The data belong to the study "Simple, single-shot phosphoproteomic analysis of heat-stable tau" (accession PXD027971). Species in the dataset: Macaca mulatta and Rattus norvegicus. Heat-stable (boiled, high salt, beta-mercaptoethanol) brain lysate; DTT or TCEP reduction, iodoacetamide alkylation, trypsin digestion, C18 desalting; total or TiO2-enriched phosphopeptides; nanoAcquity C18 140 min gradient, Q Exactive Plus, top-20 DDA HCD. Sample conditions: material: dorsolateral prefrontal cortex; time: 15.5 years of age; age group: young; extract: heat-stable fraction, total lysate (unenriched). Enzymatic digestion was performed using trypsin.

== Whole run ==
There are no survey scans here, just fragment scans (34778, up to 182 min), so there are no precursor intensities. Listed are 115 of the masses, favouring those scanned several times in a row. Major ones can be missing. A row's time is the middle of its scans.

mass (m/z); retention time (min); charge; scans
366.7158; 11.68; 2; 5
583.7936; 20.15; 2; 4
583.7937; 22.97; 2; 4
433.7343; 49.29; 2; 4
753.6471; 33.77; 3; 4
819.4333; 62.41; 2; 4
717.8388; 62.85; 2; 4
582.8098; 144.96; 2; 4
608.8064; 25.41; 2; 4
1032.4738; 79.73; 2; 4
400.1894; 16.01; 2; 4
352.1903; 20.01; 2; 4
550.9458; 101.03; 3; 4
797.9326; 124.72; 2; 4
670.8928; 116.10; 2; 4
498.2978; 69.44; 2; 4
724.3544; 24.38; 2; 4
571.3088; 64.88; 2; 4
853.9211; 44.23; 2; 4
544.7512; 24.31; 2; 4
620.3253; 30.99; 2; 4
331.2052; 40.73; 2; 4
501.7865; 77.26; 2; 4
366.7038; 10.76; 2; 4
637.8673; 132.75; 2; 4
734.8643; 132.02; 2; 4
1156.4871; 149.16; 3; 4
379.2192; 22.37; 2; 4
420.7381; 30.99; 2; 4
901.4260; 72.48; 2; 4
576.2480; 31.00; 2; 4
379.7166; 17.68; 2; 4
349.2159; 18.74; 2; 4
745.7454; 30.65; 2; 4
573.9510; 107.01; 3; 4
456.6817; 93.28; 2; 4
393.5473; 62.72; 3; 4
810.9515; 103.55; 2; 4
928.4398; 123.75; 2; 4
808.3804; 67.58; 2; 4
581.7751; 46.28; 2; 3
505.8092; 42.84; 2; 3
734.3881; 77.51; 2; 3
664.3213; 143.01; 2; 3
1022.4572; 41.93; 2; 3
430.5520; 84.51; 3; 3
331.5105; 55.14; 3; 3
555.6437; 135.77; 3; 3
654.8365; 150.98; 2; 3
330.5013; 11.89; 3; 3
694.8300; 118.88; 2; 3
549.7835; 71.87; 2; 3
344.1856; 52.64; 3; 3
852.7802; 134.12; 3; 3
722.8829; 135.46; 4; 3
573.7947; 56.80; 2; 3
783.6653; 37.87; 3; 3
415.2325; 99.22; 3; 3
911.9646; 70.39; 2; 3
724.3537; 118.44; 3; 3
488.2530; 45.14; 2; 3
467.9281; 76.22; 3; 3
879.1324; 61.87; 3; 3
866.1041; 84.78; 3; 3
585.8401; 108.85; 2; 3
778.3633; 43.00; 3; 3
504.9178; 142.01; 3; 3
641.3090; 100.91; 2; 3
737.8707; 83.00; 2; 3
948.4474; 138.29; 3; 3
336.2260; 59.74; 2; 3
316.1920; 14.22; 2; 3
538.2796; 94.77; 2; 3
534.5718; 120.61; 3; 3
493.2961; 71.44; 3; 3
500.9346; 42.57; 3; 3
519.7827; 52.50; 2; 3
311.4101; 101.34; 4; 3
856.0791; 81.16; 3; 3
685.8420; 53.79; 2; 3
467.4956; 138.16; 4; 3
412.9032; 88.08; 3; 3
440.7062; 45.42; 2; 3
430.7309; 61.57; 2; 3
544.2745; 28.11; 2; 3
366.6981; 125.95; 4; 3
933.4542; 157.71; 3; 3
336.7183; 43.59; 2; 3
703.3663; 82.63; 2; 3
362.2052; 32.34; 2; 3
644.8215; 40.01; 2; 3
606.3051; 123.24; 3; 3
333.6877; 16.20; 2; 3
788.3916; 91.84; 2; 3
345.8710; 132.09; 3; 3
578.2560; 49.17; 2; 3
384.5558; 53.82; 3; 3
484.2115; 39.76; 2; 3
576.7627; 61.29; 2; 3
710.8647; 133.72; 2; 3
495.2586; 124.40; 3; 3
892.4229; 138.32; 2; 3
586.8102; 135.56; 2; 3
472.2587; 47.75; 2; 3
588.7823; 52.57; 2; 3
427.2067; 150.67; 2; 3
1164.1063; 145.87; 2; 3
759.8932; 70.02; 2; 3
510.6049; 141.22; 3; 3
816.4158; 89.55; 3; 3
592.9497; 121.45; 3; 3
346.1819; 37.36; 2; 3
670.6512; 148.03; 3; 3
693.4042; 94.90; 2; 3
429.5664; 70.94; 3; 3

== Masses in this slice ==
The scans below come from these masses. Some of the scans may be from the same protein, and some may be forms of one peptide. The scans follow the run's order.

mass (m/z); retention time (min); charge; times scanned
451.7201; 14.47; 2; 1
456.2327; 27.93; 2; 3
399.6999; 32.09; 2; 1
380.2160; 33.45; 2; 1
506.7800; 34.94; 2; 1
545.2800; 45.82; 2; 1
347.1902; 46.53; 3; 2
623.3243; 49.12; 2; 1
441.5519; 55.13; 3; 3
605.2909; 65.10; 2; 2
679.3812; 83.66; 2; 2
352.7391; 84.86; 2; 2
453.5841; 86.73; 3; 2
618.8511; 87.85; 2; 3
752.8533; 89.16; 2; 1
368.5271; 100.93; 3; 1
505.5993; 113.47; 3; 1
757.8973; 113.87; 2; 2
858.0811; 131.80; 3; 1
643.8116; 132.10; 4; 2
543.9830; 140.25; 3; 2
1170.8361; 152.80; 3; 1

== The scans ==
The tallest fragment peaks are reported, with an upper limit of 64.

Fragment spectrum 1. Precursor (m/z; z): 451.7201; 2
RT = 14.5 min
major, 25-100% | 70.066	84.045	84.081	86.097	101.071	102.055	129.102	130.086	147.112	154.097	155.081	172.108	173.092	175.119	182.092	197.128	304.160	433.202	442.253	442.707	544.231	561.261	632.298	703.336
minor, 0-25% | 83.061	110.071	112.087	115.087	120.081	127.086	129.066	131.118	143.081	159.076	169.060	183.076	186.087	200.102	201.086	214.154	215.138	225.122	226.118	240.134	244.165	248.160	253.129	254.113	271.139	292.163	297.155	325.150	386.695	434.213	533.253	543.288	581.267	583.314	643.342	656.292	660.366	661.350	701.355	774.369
Proposed peptide: QAAAQEER [99%]
Source protein: VGF nerve growth factor inducible (VGF, F6QHR1)
Peak identities: E-H2O immonium (84.05), a1 (101.07), E immonium (102.06), R-NH3 immonium (112.09), internal AA-CO (115.09), internal AA (143.08), a2 (172.11), y1 (175.12), b2-H2O (182.09), b2-NH3 (183.08), b2 (200.10), b3-H2O (253.13), b3-NH3 (254.11), b3 (271.14), y2 (304.16), b4-NH3 (325.15), y3 (433.20), y4-NH3 (544.23), y4 (561.26), b6-H2O (581.27), y5 (632.30), y6 (703.34), y7 (774.37)

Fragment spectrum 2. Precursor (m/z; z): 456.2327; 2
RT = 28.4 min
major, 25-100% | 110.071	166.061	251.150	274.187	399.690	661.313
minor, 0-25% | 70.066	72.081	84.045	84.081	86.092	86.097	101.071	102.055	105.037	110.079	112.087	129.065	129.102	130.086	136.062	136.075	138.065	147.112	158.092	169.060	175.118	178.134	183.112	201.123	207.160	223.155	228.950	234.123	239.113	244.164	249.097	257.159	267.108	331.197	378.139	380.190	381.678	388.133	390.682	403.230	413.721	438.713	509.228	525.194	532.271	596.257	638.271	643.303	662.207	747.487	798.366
Proposed peptide: IHEEEVR [99%]
Source protein: Glial fibrillary acidic protein (GFAP, I2CYJ9)
Peak identities: V immonium (72.08), E-H2O immonium (84.05), L/I immonium (86.10), E immonium (102.06), H immonium (110.07), R-NH3 immonium (112.09), y1-NH3 (158.09), y1 (175.12), a2 (223.16), internal HE-CO (239.11), internal HE-H2O (249.10), b2 (251.15), y2-NH3 (257.16), internal HE (267.11), y2 (274.19), b3 (380.19), internal EEE (388.13), y6-H2O(2+) (390.68), y6(2+) (399.69), y3 (403.23), b4 (509.23), internal HEEE (525.19), y4 (532.27), b5 (638.27), y5-H2O (643.30), y5 (661.31), y6 (798.37)

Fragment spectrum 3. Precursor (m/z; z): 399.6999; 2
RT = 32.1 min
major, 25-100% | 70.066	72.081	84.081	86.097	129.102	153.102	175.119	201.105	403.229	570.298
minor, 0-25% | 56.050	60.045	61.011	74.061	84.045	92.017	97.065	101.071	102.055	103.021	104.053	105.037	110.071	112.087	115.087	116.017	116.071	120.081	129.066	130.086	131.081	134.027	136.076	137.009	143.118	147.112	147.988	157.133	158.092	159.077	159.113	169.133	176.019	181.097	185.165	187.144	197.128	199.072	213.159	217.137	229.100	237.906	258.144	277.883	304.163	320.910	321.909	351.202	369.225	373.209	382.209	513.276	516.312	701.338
Proposed peptide: MPGGPSPR [85%] or anything else [15%]
Source protein: A disintegrin and metalloproteinase with thrombospondin motifs 7 (ADAMTS7, A0A5F8AP31)
Peak identities: S immonium (60.05), P immonium (70.07), M immonium (104.05), R-NH3 immonium (112.09), y1-NH3 (158.09), y1 (175.12), a2 (201.11), b2 (229.10), y5 (513.28), y6 (570.30)

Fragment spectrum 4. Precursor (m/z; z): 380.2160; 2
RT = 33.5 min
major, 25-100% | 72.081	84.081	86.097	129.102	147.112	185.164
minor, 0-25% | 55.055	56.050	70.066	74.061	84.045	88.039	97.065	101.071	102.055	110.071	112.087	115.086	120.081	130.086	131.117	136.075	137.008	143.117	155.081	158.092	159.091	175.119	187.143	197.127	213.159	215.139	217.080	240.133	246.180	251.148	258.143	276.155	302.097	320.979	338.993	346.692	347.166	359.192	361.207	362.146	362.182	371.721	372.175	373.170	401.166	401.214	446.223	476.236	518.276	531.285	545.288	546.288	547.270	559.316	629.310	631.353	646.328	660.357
Proposed peptide: VIAAEEK [30%] or VLAAEEK [30%] or anything else [40%]
Source protein: Dermatan sulfate epimerase (Dse, A0A0G2JU02, Rattus norvegicus), if the peptide is right
Peak identities (first sequence): V immonium (72.08), E-H2O immonium (84.05), K-NH3 immonium (84.08), L/I immonium (86.10), E immonium (102.06), y1-H2O (129.10), y1-NH3 (130.09), y1 (147.11), a2 (185.16), b2 (213.16), y2-H2O (258.14), y2 (276.16), internal AAEE (401.17), y4 (476.24), y5 (547.27), y6 (660.36)

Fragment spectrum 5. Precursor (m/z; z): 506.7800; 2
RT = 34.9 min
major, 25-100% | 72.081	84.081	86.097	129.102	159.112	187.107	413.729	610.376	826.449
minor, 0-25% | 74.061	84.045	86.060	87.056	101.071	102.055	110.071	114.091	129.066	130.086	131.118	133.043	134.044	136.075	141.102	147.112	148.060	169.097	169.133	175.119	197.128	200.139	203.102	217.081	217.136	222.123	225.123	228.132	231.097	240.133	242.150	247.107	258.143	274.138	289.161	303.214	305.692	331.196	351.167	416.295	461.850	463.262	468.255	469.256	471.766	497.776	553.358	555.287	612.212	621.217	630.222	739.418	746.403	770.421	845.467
Proposed peptide: SVSEGHLKR [99%]
Source protein: Glial fibrillary acidic protein (GFAP, I2CYJ9)
Peak identities: V immonium (72.08), E-H2O immonium (84.05), K-NH3 immonium (84.08), L/I immonium (86.10), E immonium (102.06), H immonium (110.07), a2 (159.11), b2-H2O (169.10), y1 (175.12), b2 (187.11), internal SE (217.08), b3 (274.14), y2 (303.21), y5(2+) (305.69), y7(2+) (413.73), y3 (416.30), y8(2+) (463.26), precursor-H2O(2+) (497.78), y4 (553.36), y5 (610.38), y6 (739.42), y7 (826.45)

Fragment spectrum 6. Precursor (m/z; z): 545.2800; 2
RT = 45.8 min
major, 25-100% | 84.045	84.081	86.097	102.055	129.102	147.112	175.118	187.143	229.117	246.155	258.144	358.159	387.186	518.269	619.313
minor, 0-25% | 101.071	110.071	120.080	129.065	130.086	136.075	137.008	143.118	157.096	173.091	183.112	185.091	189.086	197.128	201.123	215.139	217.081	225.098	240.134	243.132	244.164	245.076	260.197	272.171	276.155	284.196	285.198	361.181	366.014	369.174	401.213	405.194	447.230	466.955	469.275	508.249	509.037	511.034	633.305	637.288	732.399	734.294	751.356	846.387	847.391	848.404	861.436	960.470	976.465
Proposed peptide: LDQ[+0.9840]LTANSAR [99%]
Source protein: Glial fibrillary acidic protein (GFAP, I2CYJ9)
Peak identities: L/I immonium (86.10), y1 (175.12), a2 (201.12), b2 (229.12), y2 (246.16), b3 (358.16), y4 (447.23), y5 (518.27), y6 (619.31), y7 (732.40), y8 (861.44), y9 (976.47)

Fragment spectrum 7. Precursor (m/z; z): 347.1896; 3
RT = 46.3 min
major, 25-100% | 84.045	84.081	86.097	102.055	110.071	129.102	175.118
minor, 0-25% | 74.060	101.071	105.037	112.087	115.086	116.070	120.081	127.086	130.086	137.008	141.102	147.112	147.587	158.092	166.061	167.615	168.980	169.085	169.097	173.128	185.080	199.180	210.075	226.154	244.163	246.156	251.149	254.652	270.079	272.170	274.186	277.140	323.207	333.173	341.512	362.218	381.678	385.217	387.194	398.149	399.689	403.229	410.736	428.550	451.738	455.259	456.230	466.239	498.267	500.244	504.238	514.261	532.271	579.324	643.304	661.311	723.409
Against scan 2, the neutral mass is about 128.10 Da heavier. The peaks in common include that scan's y1, y2, y3, y4, y5 and y6(2+).
Proposed peptide: KIHEEEVR [99%]
Source protein: Glial fibrillary acidic protein (GFAP, I2CYJ9)
Peak identities: E-H2O immonium (84.05), K-NH3 immonium (84.08), L/I immonium (86.10), E immonium (102.06), H immonium (110.07), R-NH3 immonium (112.09), y1-NH3 (158.09), y1 (175.12), y2 (274.19), precursor-NH3(3+) (341.51), b3-NH3 (362.22), y3-H2O (385.22), y6(2+) (399.69), y3 (403.23), y7(2+) (456.23), y4-H2O (514.26), y4 (532.27), y5-H2O (643.30), y5 (661.31)

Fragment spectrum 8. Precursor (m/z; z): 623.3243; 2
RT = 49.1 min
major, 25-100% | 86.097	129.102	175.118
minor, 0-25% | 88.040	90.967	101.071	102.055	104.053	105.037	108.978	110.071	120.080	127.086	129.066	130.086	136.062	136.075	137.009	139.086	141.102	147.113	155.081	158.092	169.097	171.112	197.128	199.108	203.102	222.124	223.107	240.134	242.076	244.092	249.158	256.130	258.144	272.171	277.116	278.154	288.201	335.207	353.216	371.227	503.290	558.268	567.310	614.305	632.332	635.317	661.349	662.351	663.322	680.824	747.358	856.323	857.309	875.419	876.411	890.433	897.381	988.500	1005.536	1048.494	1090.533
Proposed peptide: Q[+0.9840]KLQDETNLR [99%]
Source protein: Glial fibrillary acidic protein (GFAP, I2CYJ9)
Peak identities: L/I immonium (86.10), D immonium (88.04), Q immonium (101.07), a1 (102.06), y1-NH3 (158.09), y1 (175.12), b2-H2O (240.13), b2 (258.14), y2 (288.20), b3-H2O (353.22), b3 (371.23), y4 (503.29), b5 (614.31), y5 (632.33), y6 (747.36), y7 (875.42), y8 (988.50)

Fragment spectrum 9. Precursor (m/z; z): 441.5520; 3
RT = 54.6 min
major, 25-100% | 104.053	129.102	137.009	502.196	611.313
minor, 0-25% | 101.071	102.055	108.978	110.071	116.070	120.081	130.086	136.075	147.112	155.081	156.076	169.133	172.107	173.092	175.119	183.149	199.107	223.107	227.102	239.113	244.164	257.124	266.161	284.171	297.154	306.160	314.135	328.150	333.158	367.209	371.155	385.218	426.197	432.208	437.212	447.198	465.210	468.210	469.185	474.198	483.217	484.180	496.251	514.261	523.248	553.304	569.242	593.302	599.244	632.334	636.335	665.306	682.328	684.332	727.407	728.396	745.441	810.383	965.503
Proposed peptide: MPESGPLPETHK [99%]
Source protein: VGF nerve growth factor inducible (VGF, F6QHR1)
Peak identities: E immonium (102.06), M immonium (104.05), H immonium (110.07), y1-H2O (129.10), y1-NH3 (130.09), y1 (147.11), internal GP (155.08), internal PE-CO (199.11), internal PE (227.10), internal TH (239.11), y2-H2O (266.16), y2 (284.17), y5-H2O(2+) (297.15), y5(2+) (306.16), internal PES (314.14), internal PET (328.15), y3-H2O (367.21), internal PESG (371.16), y3 (385.22), internal PETH (465.21), internal PESGP (468.21), a5 (474.20), b5-H2O (484.18), y4-H2O (496.25), b5 (502.20), y4 (514.26), y5-H2O (593.30), b6 (599.24), y5 (611.31), y9 (965.50)

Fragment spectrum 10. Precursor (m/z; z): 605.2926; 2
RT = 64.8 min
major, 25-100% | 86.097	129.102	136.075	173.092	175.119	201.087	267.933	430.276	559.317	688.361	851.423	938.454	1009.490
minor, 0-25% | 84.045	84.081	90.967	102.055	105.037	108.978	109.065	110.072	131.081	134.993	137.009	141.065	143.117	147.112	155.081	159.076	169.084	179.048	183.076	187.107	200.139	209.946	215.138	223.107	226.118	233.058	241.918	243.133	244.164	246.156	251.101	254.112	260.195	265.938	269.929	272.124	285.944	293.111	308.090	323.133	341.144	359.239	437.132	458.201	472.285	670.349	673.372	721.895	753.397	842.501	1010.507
Proposed peptide: EAASYQ[+0.9840]EALAR [99%]
Source protein: Glial fibrillary acidic protein (GFAP, I2CYJ9)
Peak identities: E-H2O immonium (84.05), L/I immonium (86.10), a1 (102.06), internal AS-CO (131.08), Y immonium (136.08), internal AS-H2O (141.07), internal AS (159.08), a2 (173.09), y1 (175.12), b2-H2O (183.08), b2 (201.09), internal SY-CO (223.11), y2 (246.16), internal SY (251.10), b3-H2O (254.11), b3 (272.12), internal YQ[+0.9840] (293.11), b4-H2O (341.14), y3 (359.24), y4 (430.28), y5 (559.32), y6-H2O (670.35), y6 (688.36), y7 (851.42), y8 (938.45), y9 (1009.49)

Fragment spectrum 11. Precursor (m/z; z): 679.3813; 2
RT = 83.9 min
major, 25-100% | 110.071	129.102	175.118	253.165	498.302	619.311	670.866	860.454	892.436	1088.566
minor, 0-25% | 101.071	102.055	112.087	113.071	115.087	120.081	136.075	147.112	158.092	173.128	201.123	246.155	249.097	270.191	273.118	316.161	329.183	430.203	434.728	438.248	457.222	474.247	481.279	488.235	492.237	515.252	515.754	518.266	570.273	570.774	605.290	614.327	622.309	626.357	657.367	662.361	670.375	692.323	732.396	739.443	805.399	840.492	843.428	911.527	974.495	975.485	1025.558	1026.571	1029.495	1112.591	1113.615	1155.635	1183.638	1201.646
Against scan 6, the neutral mass is about 268.20 Da heavier. Shared peaks include scan 6's y1, y2, y5, y6 and y7. Moved by the same mass: that scan's b3 to 626.36 (b5 here).
Proposed peptide: LRLDQLTANSAR [99%]
Source protein: Glial fibrillary acidic protein (GFAP, I2CYJ9)
Peak identities: Q immonium (101.07), R-NH3 immonium (112.09), y1-NH3 (158.09), y1 (175.12), y2 (246.16), b2-NH3 (253.17), b2 (270.19), internal ANS (273.12), y3-NH3 (316.16), y4-NH3 (430.20), b4-NH3 (481.28), b4 (498.30), y5 (518.27), y11-NH3(2+) (614.33), y6 (619.31), b5 (626.36), precursor-H2O(2+) (670.38), precursor-NH3(2+) (670.87), y7 (732.40), b6 (739.44), b7 (840.49), y8-NH3 (843.43), y8 (860.45), b8 (911.53), y9 (975.49), y10 (1088.57), a11 (1155.64), b11 (1183.64)

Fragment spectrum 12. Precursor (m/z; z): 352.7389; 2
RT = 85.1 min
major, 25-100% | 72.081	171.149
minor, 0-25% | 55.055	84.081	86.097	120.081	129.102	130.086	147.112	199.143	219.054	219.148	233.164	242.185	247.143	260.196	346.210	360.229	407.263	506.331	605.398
Proposed peptide: unknown

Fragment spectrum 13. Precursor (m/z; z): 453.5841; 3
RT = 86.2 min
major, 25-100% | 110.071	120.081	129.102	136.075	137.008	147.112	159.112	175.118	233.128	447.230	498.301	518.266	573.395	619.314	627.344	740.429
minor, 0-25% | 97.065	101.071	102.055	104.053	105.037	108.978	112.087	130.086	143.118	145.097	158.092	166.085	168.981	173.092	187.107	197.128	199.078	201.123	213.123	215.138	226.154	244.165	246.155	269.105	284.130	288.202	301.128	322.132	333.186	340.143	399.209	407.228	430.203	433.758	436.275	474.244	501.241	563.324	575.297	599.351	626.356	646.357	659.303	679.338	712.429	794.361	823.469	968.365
Against scan 11, this peptide measures about 0.98 Da heavier. Shared peaks include scan 11's b4, y1, y2, y5 and y6. Moved by the same mass: that scan's b5 to 627.34, b6 to 740.43.
Proposed peptide: LRLDQ[+0.9840]LTANSAR [99%]
Source protein: Glial fibrillary acidic protein (GFAP, I2CYJ9)
Peak identities: R-NH3 immonium (112.09), y1-NH3 (158.09), y1 (175.12), y2 (246.16), y3 (333.19), y4-NH3 (430.20), y4 (447.23), b4 (498.30), y5-NH3 (501.24), y5 (518.27), a5 (599.35), y6 (619.31), b5 (627.34), a6 (712.43), b6 (740.43), b7-H2O (823.47)

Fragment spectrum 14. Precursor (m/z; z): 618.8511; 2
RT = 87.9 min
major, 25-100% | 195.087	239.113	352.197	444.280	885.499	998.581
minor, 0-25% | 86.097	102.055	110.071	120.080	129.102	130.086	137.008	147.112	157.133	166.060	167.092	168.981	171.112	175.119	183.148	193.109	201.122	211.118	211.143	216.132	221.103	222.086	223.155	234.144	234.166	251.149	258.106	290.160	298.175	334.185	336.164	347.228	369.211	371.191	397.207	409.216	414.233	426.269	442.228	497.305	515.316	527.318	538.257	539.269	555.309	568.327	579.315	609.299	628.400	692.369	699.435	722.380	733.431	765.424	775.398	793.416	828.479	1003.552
Proposed peptide: THLGEALAPLSK [99%]
Source protein: VGF nerve growth factor inducible (VGF, F6QHR1)
Peak identities: L/I immonium (86.10), E immonium (102.06), H immonium (110.07), y1-H2O (129.10), y1-NH3 (130.09), y1 (147.11), internal LG (171.11), internal PL-CO (183.15), internal LS (201.12), a2 (211.12), internal PL (211.14), y2-H2O (216.13), b2-H2O (221.10), internal HL-CO (223.16), y2 (234.14), b2 (239.11), internal HL (251.15), internal GEA (258.11), internal PLS (298.18), b3-H2O (334.19), y3 (347.23), b3 (352.20), internal APLS (369.21), internal LGEA (371.19), b8(2+) (397.21), b4 (409.22), y4-H2O (426.27), y4 (444.28), y5-H2O (497.31), y5 (515.32), b5 (538.26), y11(2+) (568.33), b6 (609.30), y6 (628.40), y7 (699.44), b7 (722.38), a8 (765.42), b8 (793.42), y8 (828.48), y9 (885.50), y10 (998.58), b10 (1003.55)

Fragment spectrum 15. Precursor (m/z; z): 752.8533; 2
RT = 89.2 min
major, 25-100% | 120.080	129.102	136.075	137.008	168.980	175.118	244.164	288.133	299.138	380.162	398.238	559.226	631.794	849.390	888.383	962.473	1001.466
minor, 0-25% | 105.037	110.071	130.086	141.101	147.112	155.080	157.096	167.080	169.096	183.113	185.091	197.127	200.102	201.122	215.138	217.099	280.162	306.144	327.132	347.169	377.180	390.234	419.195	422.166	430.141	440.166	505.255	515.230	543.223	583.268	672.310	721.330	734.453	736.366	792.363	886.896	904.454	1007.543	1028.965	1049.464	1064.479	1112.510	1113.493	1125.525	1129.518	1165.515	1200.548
Proposed peptide: LCYYIGATDDAATK [99%]
Source protein: Mesencephalic astrocyte-derived neurotrophic factor (MANF, H9F849)
Peak identities: y1-H2O (129.10), y1-NH3 (130.09), Y immonium (136.08), y1 (147.11), b2 (217.10), b3 (380.16), y4 (390.23), internal CYY (430.14), y5 (505.26), a4 (515.23), b4 (543.22), y7 (721.33), y8 (792.36), y9 (849.39), y10 (962.47), y11 (1125.53)

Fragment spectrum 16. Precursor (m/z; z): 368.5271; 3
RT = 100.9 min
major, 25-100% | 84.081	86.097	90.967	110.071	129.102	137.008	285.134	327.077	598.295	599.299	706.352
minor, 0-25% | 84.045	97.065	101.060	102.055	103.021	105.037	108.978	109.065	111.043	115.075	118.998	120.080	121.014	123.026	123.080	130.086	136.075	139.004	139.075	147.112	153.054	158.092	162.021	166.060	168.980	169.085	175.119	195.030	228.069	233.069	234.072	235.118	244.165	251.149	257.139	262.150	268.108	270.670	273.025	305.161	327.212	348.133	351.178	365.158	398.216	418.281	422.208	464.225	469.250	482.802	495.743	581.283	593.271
Proposed peptide: IFHLEVCSR [99%]
Source protein: Signal transducing adapter molecule 1 (STAM, H9ESU1)
Peak identities: E-H2O immonium (84.05), L/I immonium (86.10), E immonium (102.06), H immonium (110.07), F immonium (120.08), y1-NH3 (158.09), y1 (175.12), y2 (262.15), y3-NH3 (348.13), y3 (365.16), b3 (398.22), y7(2+) (422.21), y4 (464.23), y8(2+) (495.74), y5 (593.27), y6 (706.35)

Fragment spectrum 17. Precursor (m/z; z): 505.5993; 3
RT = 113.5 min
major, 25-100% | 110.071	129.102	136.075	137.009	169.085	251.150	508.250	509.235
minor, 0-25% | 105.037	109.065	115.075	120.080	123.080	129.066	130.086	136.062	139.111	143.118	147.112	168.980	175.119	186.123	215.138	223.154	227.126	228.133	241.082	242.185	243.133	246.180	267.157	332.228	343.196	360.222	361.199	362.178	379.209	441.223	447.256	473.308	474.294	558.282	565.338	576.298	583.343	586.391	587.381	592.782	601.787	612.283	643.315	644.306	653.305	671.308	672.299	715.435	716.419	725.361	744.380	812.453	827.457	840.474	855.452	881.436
Proposed peptide: HLQEYQ[+0.9840]ELLNVK [80%] or anything else [20%]
Source protein: Glial fibrillary acidic protein (GFAP, I2CYJ9), if the peptide is right
Peak identities: H immonium (110.07), y1-H2O (129.10), y1-NH3 (130.09), Y immonium (136.08), y1 (147.11), internal EL-CO (215.14), a2 (223.15), internal LN (228.13), internal EL (243.13), y2 (246.18), b2 (251.15), y3-NH3 (343.20), y3 (360.22), b3-H2O (361.20), b3-NH3 (362.18), b3 (379.21), y4 (473.31), b4 (508.25), y5 (586.39), a5 (643.32), b5-H2O (653.31), b5 (671.31), y6 (715.44), y7-NH3 (827.46)

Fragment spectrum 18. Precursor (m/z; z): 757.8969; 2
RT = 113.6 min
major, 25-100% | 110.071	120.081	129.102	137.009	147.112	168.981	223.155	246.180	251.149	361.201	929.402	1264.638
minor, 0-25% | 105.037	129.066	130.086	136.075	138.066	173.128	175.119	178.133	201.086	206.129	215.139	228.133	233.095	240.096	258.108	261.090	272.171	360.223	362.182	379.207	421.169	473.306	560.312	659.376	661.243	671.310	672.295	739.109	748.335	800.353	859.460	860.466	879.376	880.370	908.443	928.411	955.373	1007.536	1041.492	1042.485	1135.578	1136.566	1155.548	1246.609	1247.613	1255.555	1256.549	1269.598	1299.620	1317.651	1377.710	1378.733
Proposed peptide: HLQEYQ[+0.9840]ELLNVK [95%]
Source protein: Glial fibrillary acidic protein (GFAP, I2CYJ9)
Peak identities: H immonium (110.07), y1-H2O (129.10), y1-NH3 (130.09), Y immonium (136.08), y1 (147.11), a2 (223.16), internal LN (228.13), internal QE-H2O (240.10), y2 (246.18), b2 (251.15), internal QE (258.11), y3 (360.22), b3-H2O (361.20), b3-NH3 (362.18), b3 (379.21), internal QEY (421.17), y4 (473.31), b5 (671.31), b6 (800.35), b7 (929.40), y8 (1007.54), b8 (1042.49), y10-NH3 (1247.61), y10 (1264.64), b10 (1269.60), y11 (1377.71)

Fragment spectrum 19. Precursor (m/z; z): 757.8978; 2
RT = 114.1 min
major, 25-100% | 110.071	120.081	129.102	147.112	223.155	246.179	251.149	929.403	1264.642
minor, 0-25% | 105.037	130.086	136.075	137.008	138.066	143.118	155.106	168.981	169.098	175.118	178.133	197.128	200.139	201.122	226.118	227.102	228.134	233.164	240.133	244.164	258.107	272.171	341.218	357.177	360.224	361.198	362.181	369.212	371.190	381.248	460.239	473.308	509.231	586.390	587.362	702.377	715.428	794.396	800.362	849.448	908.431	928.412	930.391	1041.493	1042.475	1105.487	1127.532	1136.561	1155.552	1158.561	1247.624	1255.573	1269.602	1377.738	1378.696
The same precursor as scan 18. The peaks in common include scan 18's b8, b10, y1, y2, y3, y4, y10 and y11.
Proposed peptide: HLQEYQ[+0.9840]ELLNVK [55%] or HLQ[+0.9840]EYQELLNVK [35%] or anything else [10%]
Source protein: Glial fibrillary acidic protein (GFAP, I2CYJ9)
Peak identities (first sequence): H immonium (110.07), y1-H2O (129.10), y1-NH3 (130.09), Y immonium (136.08), y1 (147.11), internal LN-CO (200.14), a2 (223.16), internal LN (228.13), y2 (246.18), b2 (251.15), internal QE (258.11), internal LLN (341.22), y3 (360.22), b3-H2O (361.20), b3-NH3 (362.18), internal LQE (371.19), y4 (473.31), y5 (586.39), y6 (715.43), b6 (800.36), b7 (929.40), b8 (1042.48), b9 (1155.55), y10-NH3 (1247.62), y10 (1264.64), b10 (1269.60), y11 (1377.74)

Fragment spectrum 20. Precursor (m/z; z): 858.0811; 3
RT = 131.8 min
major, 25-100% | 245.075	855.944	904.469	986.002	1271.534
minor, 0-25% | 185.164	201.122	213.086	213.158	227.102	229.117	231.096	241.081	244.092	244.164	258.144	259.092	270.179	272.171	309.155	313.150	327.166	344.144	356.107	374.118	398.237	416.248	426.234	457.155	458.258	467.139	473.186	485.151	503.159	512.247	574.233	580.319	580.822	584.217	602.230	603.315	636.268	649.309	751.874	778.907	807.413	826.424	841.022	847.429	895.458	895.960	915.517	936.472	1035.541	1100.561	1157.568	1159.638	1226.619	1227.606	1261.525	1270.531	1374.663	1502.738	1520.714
Proposed peptide: EEDEVYPPGPYHPFPNYIRPR [99%]
Source protein: VGF nerve growth factor inducible (VGF, F6QHR1)
Peak identities: internal EV-CO (201.12), internal EV (229.12), a2 (231.10), b2-H2O (241.08), internal ED (245.08), b2 (259.09), y2 (272.17), internal DEV (344.14), b3-H2O (356.11), b3 (374.12), y7(2+) (458.26), internal EDEV (473.19), b4-H2O (485.15), b4 (503.16), internal PPGPY (512.25), a5 (574.23), y9(2+) (580.32), y9(2+) iso1 (580.82), b5-H2O (584.22), b5 (602.23), internal PPGPYH (649.31), y12(2+) (778.91), y13(2+) (807.41), y14-NH3(2+) (847.43), y14(2+) (855.94), y15-NH3(2+) (895.96), y15(2+) (904.47), y7 (915.52), y16(2+) (986.00), y17(2+) (1035.54), y19(2+) (1157.57), y9 (1159.64)

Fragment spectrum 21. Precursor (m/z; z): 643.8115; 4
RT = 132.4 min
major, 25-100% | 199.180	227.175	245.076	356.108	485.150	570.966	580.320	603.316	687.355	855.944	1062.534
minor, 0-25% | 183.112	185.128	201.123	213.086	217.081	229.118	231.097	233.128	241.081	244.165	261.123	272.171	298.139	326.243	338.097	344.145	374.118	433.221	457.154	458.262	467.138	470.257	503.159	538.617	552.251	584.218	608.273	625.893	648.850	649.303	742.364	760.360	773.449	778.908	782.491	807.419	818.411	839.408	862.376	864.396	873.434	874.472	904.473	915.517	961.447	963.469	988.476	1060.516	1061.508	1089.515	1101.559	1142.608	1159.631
Same neutral mass as scan 20, in a different charge state. The peaks in common include that scan's y7, y7(2+), y9, y9(2+), y12(2+), y13(2+), y14(2+) and y15(2+).
Proposed peptide: EEDEVYPPGPYHPFPNYIRPR [99%]
Source protein: VGF nerve growth factor inducible (VGF, F6QHR1)
Peak identities: internal EV-CO (201.12), internal ED-CO (217.08), internal EV (229.12), a2 (231.10), internal YP-CO (233.13), b2-H2O (241.08), internal ED (245.08), internal YP (261.12), y2 (272.17), internal DEV (344.15), b3-H2O (356.11), b3 (374.12), y7(2+) (458.26), b4-H2O (485.15), b4 (503.16), y13(3+) (538.62), internal PGPYH (552.25), y14(3+) (570.97), y9(2+) (580.32), b5-H2O (584.22), y15(3+) (603.32), y10(2+) (648.85), internal PPGPYH (649.30), y12(2+) (778.91), y13(2+) (807.42), y14(2+) (855.94), y15(2+) (904.47), y7 (915.52), y9-NH3 (1142.61), y9 (1159.63)

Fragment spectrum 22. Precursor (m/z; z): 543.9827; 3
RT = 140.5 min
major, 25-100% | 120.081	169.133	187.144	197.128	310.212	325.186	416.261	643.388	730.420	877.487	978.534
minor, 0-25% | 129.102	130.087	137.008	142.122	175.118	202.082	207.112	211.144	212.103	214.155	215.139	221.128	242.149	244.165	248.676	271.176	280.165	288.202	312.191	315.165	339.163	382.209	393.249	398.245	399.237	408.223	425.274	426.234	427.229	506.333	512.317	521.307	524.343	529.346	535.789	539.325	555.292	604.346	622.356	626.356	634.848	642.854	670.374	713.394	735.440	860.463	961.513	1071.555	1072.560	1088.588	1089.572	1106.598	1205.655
Proposed peptide: ITIPVQTFSNLQIR [99%]
Source protein: Glial fibrillary acidic protein (GFAP, I2CYJ9)
Peak identities: F immonium (120.08), y1 (175.12), a2 (187.14), b2-H2O (197.13), internal SN (202.08), internal IP (211.14), internal LQ-CO (214.16), b2 (215.14), internal LQ (242.15), y2-NH3 (271.18), y2 (288.20), b3-H2O (310.21), internal TIP (312.19), internal SNL (315.17), internal PVQ (325.19), y3-NH3 (399.24), y3 (416.26), b4 (425.27), internal PVQT (426.23), b5-H2O (506.33), y4-NH3 (512.32), b5 (524.34), y4 (529.35), y5-NH3 (626.36), y11-H2O(2+) (642.85), y5 (643.39), y6-NH3 (713.39), y6 (730.42), b7-H2O (735.44), y7-NH3 (860.46), y7 (877.49), y8-NH3 (961.51), y8 (978.53), y9-H2O (1088.59), y9-NH3 (1089.57), y9 (1106.60), y10 (1205.66)

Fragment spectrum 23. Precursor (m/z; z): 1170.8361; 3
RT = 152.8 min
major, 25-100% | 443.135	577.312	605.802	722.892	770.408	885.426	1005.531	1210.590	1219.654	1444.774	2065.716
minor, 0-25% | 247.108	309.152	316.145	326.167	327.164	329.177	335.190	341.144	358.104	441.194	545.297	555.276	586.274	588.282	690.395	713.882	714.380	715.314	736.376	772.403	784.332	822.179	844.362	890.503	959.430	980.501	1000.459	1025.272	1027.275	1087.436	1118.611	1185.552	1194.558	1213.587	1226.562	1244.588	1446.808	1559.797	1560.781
Proposed peptide: KEAEGAEEGGEEDDDEEMDPQTIDSLIELSTK with an M+1 precursor [90%]
Source protein: VGF nerve growth factor inducible (VGF, F6QHR1)
Peak identities: internal PQT-H2O (309.15), internal IDS (316.15), internal PQT (327.16), b3 (329.18), y3 (335.19), b4-NH3 (441.19), y5 (577.31), b6 (586.27), y6 (690.40), y13-H2O(2+) (713.88), y13-NH3(2+) (714.38), b7 (715.31), y13(2+) (722.89), b8 (844.36), y8 (890.50), y9 (1005.53), b11 (1087.44), y10 (1118.61), y11 (1219.65), y13 (1444.77), y14 (1559.80), b19 (2065.72)

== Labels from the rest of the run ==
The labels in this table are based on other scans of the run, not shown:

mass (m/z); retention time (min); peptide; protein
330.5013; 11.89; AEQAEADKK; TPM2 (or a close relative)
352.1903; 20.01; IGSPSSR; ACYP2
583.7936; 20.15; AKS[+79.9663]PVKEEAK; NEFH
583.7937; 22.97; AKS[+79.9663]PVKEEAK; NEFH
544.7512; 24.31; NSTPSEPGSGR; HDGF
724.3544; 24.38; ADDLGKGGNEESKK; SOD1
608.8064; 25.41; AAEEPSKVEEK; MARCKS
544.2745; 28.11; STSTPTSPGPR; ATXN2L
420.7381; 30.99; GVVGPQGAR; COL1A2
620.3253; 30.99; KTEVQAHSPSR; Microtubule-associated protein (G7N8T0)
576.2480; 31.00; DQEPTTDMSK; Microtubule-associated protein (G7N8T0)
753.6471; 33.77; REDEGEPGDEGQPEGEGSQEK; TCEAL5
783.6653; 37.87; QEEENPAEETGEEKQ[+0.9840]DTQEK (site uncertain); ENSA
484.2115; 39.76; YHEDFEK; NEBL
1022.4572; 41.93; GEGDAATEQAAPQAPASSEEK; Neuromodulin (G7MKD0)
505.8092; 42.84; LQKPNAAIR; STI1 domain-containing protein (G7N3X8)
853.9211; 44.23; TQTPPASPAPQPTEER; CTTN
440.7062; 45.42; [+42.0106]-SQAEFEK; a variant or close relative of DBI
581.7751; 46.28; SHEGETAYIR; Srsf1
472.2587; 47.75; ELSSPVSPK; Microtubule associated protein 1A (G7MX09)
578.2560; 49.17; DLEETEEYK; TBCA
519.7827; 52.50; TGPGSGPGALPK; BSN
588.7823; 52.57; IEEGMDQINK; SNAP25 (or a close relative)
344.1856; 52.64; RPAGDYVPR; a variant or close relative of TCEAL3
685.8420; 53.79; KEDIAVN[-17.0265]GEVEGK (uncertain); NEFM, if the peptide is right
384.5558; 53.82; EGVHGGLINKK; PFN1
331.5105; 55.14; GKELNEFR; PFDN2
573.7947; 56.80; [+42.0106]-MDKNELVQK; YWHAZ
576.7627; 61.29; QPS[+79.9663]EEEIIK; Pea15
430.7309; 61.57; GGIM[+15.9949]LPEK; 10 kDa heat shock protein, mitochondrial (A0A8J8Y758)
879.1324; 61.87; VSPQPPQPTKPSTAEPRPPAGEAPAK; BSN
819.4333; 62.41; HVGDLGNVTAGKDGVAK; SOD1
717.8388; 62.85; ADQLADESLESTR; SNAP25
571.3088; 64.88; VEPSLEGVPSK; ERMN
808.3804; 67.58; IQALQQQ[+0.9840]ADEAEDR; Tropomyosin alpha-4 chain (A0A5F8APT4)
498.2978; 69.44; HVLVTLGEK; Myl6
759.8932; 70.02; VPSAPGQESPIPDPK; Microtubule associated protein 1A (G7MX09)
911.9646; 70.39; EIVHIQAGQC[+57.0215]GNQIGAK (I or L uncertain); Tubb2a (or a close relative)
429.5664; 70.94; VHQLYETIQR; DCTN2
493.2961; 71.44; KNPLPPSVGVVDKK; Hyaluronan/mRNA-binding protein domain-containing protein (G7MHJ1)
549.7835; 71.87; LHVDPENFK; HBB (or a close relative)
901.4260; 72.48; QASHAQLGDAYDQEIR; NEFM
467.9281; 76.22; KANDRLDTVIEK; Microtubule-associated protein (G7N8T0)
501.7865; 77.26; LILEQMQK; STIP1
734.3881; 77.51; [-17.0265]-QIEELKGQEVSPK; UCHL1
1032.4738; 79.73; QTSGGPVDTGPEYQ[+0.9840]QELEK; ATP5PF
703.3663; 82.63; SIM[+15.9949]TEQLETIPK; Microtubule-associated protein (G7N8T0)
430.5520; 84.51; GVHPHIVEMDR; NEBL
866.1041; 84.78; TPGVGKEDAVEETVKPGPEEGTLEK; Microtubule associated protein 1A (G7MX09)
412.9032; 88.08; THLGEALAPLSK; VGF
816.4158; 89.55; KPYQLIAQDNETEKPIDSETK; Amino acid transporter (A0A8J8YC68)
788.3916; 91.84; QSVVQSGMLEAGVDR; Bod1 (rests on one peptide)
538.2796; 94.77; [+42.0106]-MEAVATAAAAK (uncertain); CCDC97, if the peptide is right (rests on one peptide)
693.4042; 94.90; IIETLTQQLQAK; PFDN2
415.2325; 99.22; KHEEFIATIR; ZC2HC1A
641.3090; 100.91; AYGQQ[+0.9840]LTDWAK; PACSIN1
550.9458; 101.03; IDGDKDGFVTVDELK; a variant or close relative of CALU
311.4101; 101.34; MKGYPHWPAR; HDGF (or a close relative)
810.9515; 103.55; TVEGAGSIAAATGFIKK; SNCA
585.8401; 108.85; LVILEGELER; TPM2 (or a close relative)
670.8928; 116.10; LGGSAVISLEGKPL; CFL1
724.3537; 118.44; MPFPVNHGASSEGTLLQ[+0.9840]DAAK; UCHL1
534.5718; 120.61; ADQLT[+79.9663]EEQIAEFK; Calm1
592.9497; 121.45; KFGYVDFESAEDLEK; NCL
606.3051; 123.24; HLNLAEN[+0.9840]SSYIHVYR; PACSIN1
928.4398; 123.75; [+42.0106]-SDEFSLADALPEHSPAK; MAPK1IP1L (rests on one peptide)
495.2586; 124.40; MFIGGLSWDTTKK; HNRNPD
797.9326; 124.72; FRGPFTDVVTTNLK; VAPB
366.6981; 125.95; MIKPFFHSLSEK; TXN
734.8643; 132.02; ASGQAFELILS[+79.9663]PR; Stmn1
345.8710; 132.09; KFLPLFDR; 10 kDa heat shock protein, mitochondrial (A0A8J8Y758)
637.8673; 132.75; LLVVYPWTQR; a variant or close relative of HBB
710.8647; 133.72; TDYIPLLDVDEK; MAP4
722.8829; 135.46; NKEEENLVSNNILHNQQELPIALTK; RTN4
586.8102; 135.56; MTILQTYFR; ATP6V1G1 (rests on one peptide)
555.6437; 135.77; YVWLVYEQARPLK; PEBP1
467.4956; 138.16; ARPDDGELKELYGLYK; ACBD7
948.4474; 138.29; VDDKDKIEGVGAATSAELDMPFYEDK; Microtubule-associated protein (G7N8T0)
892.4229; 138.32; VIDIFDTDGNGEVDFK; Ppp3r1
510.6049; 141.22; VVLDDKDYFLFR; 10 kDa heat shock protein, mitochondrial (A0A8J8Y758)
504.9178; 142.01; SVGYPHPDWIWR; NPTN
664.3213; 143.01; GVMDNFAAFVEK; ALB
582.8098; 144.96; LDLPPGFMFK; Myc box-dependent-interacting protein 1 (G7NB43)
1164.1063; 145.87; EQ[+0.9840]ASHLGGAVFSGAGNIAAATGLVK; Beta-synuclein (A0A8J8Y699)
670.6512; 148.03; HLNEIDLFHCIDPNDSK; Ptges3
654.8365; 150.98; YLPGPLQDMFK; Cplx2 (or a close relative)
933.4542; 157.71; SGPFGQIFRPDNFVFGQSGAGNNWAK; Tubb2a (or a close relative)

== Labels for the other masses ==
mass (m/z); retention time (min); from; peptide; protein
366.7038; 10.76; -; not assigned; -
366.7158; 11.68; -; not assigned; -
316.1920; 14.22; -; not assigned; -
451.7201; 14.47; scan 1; QAAAQEER; VGF
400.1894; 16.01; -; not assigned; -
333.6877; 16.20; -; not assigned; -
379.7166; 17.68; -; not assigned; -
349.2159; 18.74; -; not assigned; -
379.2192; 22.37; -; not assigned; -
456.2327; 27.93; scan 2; IHEEEVR; GFAP
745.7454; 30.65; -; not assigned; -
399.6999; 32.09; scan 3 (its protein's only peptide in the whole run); MPGGPSPR; ADAMTS7 (rests on one peptide)
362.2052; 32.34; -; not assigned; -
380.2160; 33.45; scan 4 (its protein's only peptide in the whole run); VIAAEEK (only a guess); Dse, if the peptide is right (rests on one peptide)
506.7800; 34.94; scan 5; SVSEGHLKR; GFAP
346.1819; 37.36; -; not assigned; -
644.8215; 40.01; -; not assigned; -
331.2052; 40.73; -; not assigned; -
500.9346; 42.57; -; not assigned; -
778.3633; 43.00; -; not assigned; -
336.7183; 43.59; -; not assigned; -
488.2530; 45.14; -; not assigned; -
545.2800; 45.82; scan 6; LDQ[+0.9840]LTANSAR; GFAP
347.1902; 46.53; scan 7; KIHEEEVR; GFAP
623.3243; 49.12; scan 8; Q[+0.9840]KLQDETNLR; GFAP
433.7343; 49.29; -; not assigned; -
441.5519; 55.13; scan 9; MPESGPLPETHK; VGF
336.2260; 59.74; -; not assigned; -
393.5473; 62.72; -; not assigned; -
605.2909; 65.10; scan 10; EAASYQ[+0.9840]EALAR; GFAP
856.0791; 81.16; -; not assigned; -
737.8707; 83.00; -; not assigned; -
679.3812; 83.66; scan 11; LRLDQLTANSAR; GFAP
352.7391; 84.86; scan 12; not assigned; -
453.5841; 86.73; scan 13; LRLDQ[+0.9840]LTANSAR; GFAP
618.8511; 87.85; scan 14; THLGEALAPLSK; VGF
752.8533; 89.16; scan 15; LCYYIGATDDAATK; MANF
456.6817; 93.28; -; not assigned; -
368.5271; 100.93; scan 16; IFHLEVCSR; STAM
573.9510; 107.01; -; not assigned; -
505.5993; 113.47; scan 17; HLQEYQ[+0.9840]ELLNVK (uncertain); GFAP, if the peptide is right
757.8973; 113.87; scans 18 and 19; HLQEYQ[+0.9840]ELLNVK; GFAP
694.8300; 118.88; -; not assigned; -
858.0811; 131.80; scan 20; EEDEVYPPGPYHPFPNYIRPR; VGF
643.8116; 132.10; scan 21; EEDEVYPPGPYHPFPNYIRPR; VGF
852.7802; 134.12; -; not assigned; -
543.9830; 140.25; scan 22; ITIPVQTFSNLQIR; GFAP
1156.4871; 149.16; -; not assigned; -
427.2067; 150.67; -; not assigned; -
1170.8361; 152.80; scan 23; KEAEGAEEGGEEDDDEEMDPQTIDSLIELSTK with an M+1 precursor; VGF

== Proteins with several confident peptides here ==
- Scans 1, 9, 14, 20, 21 and 23: 5 peptides of VGF nerve growth factor inducible (VGF, F6QHR1). These scans cover residues 235-246, 256-267, 316-323, 430-461 and 533-553 of its 615 residues.
- Scans 2, 5, 6, 7, 8, 10, 11, 13, 18, 19 and 22: 9 peptides of Glial fibrillary acidic protein (GFAP, I2CYJ9). These scans cover residues 125-136, 153-162, 202-209, 320-330, 345-356, 377-390 and 398-406 of its 432 residues. Scan 17 may belong here too.